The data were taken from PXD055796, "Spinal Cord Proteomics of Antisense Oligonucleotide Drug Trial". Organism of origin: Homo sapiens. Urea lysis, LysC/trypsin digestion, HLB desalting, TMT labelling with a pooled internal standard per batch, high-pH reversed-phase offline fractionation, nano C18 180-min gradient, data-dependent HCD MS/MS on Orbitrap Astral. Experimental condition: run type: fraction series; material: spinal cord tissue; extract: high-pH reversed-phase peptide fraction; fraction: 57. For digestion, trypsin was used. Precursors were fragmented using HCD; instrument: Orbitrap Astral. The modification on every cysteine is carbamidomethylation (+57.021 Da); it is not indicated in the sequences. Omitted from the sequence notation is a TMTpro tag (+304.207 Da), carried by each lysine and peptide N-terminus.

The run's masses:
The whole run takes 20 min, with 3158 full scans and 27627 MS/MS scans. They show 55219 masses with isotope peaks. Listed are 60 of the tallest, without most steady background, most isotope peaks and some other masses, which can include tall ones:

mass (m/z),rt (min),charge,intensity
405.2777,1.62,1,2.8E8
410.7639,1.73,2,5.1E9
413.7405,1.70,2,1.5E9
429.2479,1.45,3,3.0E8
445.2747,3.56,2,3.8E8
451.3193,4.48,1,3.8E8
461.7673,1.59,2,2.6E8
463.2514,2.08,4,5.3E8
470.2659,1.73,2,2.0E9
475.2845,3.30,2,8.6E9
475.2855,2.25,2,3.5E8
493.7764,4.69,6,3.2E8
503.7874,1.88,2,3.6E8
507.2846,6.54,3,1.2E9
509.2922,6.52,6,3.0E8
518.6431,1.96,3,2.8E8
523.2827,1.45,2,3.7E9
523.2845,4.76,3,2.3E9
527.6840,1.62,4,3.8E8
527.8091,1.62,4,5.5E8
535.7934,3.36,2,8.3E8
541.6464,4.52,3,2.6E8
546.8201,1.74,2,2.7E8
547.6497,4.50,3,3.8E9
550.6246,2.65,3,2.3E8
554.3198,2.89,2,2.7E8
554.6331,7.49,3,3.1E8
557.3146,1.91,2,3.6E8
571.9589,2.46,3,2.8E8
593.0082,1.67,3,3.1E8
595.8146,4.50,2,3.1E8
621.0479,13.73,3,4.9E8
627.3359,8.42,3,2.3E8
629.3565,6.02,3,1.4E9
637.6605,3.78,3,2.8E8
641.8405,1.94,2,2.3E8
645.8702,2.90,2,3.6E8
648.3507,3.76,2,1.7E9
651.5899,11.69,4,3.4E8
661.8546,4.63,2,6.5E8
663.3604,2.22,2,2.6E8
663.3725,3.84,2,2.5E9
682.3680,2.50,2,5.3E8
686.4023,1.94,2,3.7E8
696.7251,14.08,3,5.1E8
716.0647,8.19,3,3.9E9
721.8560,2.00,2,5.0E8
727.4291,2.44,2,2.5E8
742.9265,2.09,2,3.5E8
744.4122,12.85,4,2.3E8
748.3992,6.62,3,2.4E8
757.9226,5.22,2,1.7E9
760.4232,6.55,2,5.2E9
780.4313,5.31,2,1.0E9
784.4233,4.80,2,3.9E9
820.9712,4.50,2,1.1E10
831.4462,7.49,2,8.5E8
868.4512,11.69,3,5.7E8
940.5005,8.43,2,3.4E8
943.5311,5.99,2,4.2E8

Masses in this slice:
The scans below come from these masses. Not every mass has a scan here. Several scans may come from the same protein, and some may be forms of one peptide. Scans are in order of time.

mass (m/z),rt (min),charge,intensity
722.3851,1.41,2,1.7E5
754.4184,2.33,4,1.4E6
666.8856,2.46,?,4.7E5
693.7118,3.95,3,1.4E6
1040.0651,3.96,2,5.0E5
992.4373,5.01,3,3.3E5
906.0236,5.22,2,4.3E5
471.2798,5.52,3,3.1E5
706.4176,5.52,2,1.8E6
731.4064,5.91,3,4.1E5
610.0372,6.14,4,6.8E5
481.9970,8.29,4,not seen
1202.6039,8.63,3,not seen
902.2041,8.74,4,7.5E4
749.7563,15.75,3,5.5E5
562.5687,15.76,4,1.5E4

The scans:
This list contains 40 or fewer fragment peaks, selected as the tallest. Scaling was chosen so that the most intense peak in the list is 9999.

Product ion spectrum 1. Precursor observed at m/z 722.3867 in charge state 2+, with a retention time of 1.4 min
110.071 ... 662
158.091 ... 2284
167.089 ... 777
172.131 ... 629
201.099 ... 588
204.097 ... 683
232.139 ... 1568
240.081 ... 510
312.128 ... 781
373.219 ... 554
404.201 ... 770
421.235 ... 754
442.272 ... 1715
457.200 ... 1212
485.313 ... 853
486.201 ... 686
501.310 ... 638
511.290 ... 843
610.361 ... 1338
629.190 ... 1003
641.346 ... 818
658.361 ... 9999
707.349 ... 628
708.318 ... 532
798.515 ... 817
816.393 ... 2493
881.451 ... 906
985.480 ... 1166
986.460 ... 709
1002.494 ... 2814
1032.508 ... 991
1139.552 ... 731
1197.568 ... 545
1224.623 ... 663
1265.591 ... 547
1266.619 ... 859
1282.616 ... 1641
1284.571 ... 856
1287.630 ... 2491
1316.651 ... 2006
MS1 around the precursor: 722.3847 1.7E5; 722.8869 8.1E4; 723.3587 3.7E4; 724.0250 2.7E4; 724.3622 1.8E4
Fragment assignments: 232.14 y2 +GR | 816.39 y10 | 1002.49 y12 +SV | 442.27 b1 +H | 158.09 y1-17 | 985.48 y12-17 | 511.29 b2-18 | 610.36 b3-18 | 501.31 a2 | 110.07 imm(H)
Top hit: HSVVAGGGGGEGR
Confidence: fairly high, 90%
Protein: La-related protein 1 (LARP1, Q6PKG0)

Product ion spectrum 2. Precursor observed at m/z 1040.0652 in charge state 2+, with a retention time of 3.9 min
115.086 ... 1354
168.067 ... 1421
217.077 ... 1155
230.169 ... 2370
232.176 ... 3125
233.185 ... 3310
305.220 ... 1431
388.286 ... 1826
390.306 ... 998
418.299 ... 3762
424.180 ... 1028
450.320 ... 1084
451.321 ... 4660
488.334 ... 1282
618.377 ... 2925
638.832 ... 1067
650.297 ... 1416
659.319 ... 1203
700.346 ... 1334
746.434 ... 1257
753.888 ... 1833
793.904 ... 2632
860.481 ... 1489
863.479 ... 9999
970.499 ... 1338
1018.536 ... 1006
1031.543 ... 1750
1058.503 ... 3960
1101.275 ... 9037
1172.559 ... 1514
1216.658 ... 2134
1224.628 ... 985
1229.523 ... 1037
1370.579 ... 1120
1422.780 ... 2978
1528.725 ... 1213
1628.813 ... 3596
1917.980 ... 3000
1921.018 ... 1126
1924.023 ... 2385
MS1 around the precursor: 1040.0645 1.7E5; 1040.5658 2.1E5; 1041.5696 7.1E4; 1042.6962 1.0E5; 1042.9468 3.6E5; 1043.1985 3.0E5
Fragment assignments: 451.32 y1 +K | 863.48 y5 | 418.30 b1 +I | 618.38 b3 +AE | 746.43 b5 +GA | 860.48 b6 +N | 1216.66 b10 | 1628.81 b14 | 390.31 a1 | 1031.54 precursor-17^2
Top hit: IAEGANGPTTPEADK
Confidence: medium, 75%
Protein: Glutamate dehydrogenase 1, mitochondrial (GLUD1, P00367) (or a close relative), if the peptide is right

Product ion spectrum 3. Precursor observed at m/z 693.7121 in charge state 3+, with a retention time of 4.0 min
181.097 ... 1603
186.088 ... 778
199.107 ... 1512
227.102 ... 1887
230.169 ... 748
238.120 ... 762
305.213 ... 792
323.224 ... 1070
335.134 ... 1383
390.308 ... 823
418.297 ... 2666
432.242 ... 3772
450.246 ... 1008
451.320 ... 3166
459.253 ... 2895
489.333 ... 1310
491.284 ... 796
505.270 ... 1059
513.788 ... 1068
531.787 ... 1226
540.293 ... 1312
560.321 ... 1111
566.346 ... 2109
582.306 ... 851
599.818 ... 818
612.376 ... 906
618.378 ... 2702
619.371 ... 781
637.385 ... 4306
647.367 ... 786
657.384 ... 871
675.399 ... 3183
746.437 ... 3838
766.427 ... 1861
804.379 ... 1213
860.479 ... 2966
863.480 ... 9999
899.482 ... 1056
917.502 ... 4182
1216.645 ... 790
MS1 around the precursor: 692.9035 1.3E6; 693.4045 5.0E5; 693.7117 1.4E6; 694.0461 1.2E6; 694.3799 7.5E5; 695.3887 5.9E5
Fragment assignments: 451.32 y1 +K | 566.35 y2 +D | 637.39 y3 +A | 766.43 y4 +E | 863.48 y5 +P | 432.24 y5^2 | 418.30 b1 +I | 489.33 b2 +A | 618.38 b3 +E | 675.40 b4 +G | 746.44 b5 +A | 860.48 b6 +N | 917.50 b7 +G | 1216.65 b10 +PTT | 619.37 y3-18 | 657.38 b4-18 | 899.48 b7-18 | 181.10 int(PT-18) | 186.09 int(AN) | 199.11 int(PT) | 227.10 int(PE) | 305.21 intact tag
Top hit: IAEGANGPTTPEADK
Confidence: high, 99%
Protein: Glutamate dehydrogenase 1, mitochondrial (GLUD1, P00367) (or a close relative)

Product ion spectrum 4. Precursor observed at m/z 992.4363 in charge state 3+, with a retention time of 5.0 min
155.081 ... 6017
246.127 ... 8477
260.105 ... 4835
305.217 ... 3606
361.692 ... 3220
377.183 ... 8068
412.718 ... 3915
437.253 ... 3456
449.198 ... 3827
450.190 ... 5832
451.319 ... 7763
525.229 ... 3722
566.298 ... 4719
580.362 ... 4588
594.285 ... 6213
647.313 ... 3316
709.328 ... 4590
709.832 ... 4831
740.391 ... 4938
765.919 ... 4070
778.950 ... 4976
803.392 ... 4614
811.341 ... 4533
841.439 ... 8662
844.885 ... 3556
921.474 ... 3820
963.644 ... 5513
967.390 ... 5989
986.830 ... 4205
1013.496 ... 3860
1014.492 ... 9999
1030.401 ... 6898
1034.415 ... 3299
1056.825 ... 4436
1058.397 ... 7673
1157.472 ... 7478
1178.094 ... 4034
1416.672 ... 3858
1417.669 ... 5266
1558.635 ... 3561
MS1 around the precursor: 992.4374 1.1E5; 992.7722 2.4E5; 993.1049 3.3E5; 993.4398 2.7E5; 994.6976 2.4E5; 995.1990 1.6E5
Fragment assignments: 451.32 y1 +K | 580.36 y2 +E | 740.39 y3 +C | 841.44 y4 +T | 1013.50 y6 +GD | 1417.67 y10 | 709.33 y10^2 | 594.29 b2 +CE | 811.34 b4 +CG | 1058.40 b6 +SC | 1157.47 b7 +V | 1558.64 b10 +CIQ | 361.69 y3-18^2 | 412.72 y4-17^2 | 437.25 a1 | 566.30 a2 | 1030.40 a6 | 155.08 int(PG) | 260.11 int(CV) | 709.83 y10^2 iso1
Top hit: CECGSCVCIQPGSYGDTCEK
Confidence: high, 99%
Protein: Integrin beta-3 (ITGB3, P05106)

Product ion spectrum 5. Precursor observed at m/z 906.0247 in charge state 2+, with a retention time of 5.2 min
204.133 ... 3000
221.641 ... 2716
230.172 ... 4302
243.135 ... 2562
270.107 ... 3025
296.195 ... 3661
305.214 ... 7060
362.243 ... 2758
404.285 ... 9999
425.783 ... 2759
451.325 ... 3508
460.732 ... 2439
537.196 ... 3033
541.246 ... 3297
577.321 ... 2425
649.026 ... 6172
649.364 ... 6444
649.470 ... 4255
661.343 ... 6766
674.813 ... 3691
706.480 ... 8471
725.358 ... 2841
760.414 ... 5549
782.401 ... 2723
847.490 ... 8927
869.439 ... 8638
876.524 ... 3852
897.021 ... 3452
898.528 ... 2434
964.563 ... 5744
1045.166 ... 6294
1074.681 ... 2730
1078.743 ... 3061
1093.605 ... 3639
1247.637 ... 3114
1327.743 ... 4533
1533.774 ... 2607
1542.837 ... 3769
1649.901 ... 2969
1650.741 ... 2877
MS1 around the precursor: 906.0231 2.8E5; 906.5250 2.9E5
Fragment assignments: 451.33 y1 +K | 649.47 y3 +VV | 706.48 y4 +G | 964.56 y6 +EE | 1093.61 y7 +E | 404.29 b1 +V | 847.49 b6 | 897.02 precursor-18^2 | 305.21 intact tag
Top hit: VAGSVEEEGVVK
Confidence: high, 99%
Protein: Isoform 2 of Ribosomal protein S6 kinase alpha-2 (RPS6KA2, Q15349-2)

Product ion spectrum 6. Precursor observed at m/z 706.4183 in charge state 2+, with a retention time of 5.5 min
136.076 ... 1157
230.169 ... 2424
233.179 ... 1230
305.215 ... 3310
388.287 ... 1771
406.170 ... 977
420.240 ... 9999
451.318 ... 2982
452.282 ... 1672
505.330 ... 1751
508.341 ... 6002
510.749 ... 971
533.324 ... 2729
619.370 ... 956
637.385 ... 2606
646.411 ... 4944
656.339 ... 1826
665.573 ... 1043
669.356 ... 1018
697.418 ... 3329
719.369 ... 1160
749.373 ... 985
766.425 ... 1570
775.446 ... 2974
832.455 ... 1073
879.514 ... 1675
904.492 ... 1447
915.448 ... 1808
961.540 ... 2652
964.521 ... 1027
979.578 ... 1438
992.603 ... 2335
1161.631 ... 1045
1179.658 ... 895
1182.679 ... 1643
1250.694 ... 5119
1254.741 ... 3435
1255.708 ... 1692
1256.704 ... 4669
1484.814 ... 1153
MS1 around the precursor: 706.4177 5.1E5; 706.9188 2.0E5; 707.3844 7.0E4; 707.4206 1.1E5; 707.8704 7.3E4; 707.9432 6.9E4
Fragment assignments: 451.32 y1 +K | 508.34 y2 +G | 637.39 y3 +E | 766.43 y4 +E | 879.51 y5 +L | 992.60 y6 +L | 420.24 b1 +D | 533.32 b2 +L | 646.41 b3 +L | 775.45 b4 +E | 904.49 b5 +E | 619.37 y3-18 | 505.33 a2 | 697.42 precursor-18^2 | 305.22 intact tag
Top hit: DLLEEGK
Confidence: high, 99%
Protein: Interferon-induced GTP-binding protein Mx1 (MX1, P20591)

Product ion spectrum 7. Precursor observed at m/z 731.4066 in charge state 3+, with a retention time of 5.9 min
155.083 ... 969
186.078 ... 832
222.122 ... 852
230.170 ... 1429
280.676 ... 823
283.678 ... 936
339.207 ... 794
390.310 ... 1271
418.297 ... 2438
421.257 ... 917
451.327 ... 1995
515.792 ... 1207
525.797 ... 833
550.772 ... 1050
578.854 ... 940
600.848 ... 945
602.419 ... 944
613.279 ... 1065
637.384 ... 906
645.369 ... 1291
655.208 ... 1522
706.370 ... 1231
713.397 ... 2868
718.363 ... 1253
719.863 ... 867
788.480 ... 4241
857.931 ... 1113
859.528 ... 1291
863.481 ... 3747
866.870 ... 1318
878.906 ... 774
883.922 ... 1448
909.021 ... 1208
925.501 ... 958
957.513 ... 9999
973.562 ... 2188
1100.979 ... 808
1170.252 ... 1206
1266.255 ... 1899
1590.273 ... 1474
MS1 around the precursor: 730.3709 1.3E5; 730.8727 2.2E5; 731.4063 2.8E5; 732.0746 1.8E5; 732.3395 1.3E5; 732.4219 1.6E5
Compared with scan 3, this peptide measures about 113.08 Da heavier. The peaks in common include scan 3's b1, y1, y3 and y5. Moved by the same mass: scan 3's b2 to 602.42 (b3 here), b4 to 788.48 (b5 here), b5 to 859.53 (b6 here), b6 to 973.56 (b7 here).
Fragment assignments: 451.33 y1 +K | 283.68 y2^2 +D | 637.38 y3 +A | 863.48 y5 +PE | 418.30 b1 +I | 602.42 b3 +IA | 788.48 b5 +EG | 859.53 b6 +A | 973.56 b7 +N | 390.31 a1
Top hit: IIAEGANGPTTPEADK
Confidence: high, 99%
Protein: Glutamate dehydrogenase 1, mitochondrial (GLUD1, P00367) (or a close relative)

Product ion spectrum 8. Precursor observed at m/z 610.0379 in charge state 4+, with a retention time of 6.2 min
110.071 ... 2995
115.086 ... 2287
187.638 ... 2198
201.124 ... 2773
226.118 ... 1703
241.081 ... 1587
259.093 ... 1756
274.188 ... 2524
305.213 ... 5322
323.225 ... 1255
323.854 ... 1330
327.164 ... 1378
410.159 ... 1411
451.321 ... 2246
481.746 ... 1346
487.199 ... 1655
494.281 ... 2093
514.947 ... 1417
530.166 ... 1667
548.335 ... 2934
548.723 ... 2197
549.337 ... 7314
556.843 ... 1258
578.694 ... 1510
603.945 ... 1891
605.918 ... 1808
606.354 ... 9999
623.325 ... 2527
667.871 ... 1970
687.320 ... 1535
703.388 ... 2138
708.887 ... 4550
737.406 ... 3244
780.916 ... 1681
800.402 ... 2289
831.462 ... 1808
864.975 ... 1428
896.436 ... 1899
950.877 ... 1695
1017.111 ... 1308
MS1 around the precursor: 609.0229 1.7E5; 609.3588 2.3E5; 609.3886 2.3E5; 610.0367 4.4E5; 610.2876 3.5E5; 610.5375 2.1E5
Fragment assignments: 274.19 y2 +VR | 687.32 y5 +EM(ox)H | 800.40 y6 +L | 549.34 b2 +PF | 606.35 b3 +G | 831.46 b5 +PQ | 494.28 y4-64 | 623.33 y5-64 | 896.44 y7-64 | 487.20 int(VEEE) | 110.07 imm(H) | 305.21 intact tag
Top hit: PFGPQVEEECCLEM(ox)HVR
Confidence: low, 60%
Protein: Protein-arginine deiminase type-2 (PADI2, Q9Y2J8), if the peptide is right

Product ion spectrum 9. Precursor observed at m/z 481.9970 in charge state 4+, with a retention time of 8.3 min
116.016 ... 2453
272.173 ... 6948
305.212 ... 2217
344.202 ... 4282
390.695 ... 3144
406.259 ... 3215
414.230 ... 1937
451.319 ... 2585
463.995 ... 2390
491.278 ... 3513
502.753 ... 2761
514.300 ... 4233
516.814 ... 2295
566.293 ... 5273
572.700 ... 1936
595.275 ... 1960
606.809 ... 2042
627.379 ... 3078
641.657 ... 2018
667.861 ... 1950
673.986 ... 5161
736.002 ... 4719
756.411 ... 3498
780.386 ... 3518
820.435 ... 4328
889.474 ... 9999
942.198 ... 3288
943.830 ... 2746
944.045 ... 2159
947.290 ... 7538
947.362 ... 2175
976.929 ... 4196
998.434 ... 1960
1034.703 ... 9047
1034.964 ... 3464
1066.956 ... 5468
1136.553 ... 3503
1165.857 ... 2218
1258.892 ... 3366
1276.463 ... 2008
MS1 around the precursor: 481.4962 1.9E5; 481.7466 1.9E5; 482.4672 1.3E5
Fragment assignments: 272.17 y2 +PR | 514.30 y4 +LE | 627.38 y5 +L | 406.26 b1 +T | 566.29 b2 +C | 780.39 b4 +VD | 1136.55 b7 +INE | 641.66 precursor^3 | 305.21 intact tag
Top hit: TCVDINECLLEPR picked at isotope +2
Confidence: high, 99%
Protein: Fibrillin-1 (FBN1, P35555)

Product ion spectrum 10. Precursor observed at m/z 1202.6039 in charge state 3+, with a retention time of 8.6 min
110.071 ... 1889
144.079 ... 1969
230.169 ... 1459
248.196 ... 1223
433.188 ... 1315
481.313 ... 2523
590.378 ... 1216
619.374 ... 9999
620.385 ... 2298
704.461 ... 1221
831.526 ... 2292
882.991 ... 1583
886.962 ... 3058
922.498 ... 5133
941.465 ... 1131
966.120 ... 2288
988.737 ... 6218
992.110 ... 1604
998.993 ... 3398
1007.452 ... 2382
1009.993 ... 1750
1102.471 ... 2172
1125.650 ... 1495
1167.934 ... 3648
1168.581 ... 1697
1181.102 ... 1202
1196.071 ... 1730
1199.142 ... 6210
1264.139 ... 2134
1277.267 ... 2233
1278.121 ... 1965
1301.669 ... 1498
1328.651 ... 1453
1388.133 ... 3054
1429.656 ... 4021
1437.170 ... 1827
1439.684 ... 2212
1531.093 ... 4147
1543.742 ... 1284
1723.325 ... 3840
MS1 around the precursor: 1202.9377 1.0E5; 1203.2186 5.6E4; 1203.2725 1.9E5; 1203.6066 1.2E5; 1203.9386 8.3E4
Fragment assignments: 922.50 y5 | 886.96 y9^2 | 1009.99 y11^2 +MD | 1196.07 y15^2 | 1388.13 y19^2 | 619.37 b4 | 831.53 b6 +IV | 1278.12 b19^2 | 1439.68 b22-18^2
Top hit: GSGIIVGPDDSAVDMDECKEPDVCK
Confidence: medium, 80%
Protein: Fibrillin-1 (FBN1, P35555), if the peptide is right

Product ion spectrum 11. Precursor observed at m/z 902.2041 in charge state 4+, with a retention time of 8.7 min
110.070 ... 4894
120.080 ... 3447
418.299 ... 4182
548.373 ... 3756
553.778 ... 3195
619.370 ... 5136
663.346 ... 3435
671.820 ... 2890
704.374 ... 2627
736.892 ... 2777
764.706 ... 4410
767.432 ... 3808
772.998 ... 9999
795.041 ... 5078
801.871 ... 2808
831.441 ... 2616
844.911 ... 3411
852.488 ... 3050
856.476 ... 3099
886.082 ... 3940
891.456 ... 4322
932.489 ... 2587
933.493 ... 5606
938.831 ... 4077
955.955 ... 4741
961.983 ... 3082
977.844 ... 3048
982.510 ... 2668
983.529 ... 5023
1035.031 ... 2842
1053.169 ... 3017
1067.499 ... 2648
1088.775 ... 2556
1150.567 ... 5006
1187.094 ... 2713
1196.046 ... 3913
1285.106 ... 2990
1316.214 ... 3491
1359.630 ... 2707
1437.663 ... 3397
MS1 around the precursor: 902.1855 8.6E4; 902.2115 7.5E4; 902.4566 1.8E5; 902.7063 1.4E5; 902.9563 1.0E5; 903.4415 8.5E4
Fragment assignments: 1067.50 y12^2 | 1196.05 y15^2 +SAV | 1359.63 y18^2 +PDD | 1437.66 y20^2 +VG | 1053.17 y23^3 +GII | 619.37 b4
Top hit: GSGIIVGPDDSAVDMDECKEPDVCK
Confidence: very low, 35%
Protein: Fibrillin-1 (FBN1, P35555), if the peptide is right

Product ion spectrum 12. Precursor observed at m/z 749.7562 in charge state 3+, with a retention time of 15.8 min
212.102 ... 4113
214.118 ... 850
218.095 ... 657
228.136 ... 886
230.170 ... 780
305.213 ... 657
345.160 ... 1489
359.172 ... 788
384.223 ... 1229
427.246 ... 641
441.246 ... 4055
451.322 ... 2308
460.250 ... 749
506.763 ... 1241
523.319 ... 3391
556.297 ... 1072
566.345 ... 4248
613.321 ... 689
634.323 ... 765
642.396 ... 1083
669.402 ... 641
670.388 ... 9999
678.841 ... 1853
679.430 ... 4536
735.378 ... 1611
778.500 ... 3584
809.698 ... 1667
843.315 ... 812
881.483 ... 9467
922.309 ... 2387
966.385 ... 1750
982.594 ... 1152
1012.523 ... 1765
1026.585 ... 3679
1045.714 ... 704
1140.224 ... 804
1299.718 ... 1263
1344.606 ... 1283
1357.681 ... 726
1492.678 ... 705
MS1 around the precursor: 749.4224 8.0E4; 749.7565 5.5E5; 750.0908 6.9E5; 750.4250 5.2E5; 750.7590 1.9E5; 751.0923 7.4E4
Fragment assignments: 451.32 y1 +K | 566.35 y2 +D | 679.43 y3 +L | 778.50 y4 +V | 523.32 b2 +AF | 670.39 b3 +F | 881.48 b5 +PN | 1012.52 b6 +M | 642.40 a3 | 212.10 int(PN) | 214.12 int(VN) | 345.16 int(NMV) | 359.17 int(FPN) | 305.21 intact tag
Top hit: AFFPNMVNMIVLDK
Confidence: high, 99%
Protein: Protein-arginine deiminase type-2 (PADI2, Q9Y2J8)

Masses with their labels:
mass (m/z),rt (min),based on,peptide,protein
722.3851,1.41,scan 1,HSVVAGGGGGEGR,LARP1
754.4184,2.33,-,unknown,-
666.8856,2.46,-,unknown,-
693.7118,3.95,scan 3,IAEGANGPTTPEADK,GLUD1 (or a close relative)
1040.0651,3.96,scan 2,IAEGANGPTTPEADK (uncertain),"GLUD1 (or a close relative), if the peptide is right"
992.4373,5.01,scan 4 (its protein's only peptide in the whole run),CECGSCVCIQPGSYGDTCEK,ITGB3 (rests on one peptide)
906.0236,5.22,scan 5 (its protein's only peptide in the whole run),VAGSVEEEGVVK,RPS6KA2 (rests on one peptide)
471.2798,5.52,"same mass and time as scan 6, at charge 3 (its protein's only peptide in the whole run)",DLLEEGK,MX1 (rests on one peptide)
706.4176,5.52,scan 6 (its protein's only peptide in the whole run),DLLEEGK,MX1 (rests on one peptide)
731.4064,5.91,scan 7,IIAEGANGPTTPEADK,GLUD1 (or a close relative)
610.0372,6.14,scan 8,PFGPQVEEECCLEM(ox)HVR (uncertain),"PADI2, if the peptide is right"
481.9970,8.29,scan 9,TCVDINECLLEPR picked at isotope +2,FBN1
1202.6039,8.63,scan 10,GSGIIVGPDDSAVDMDECKEPDVCK (uncertain),"FBN1, if the peptide is right"
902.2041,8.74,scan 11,GSGIIVGPDDSAVDMDECKEPDVCK (only a guess),"FBN1, if the peptide is right"
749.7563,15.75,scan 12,AFFPNMVNMIVLDK,PADI2
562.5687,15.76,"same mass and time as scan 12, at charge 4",AFFPNMVNMIVLDK,PADI2

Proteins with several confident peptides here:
- Scans 3 and 7: 2 peptides of Glutamate dehydrogenase 1, mitochondrial (GLUD1, P00367). These scans cover residues 400-415 of its 558 residues. Each could also come from a close relative. Scan 2 may belong here too.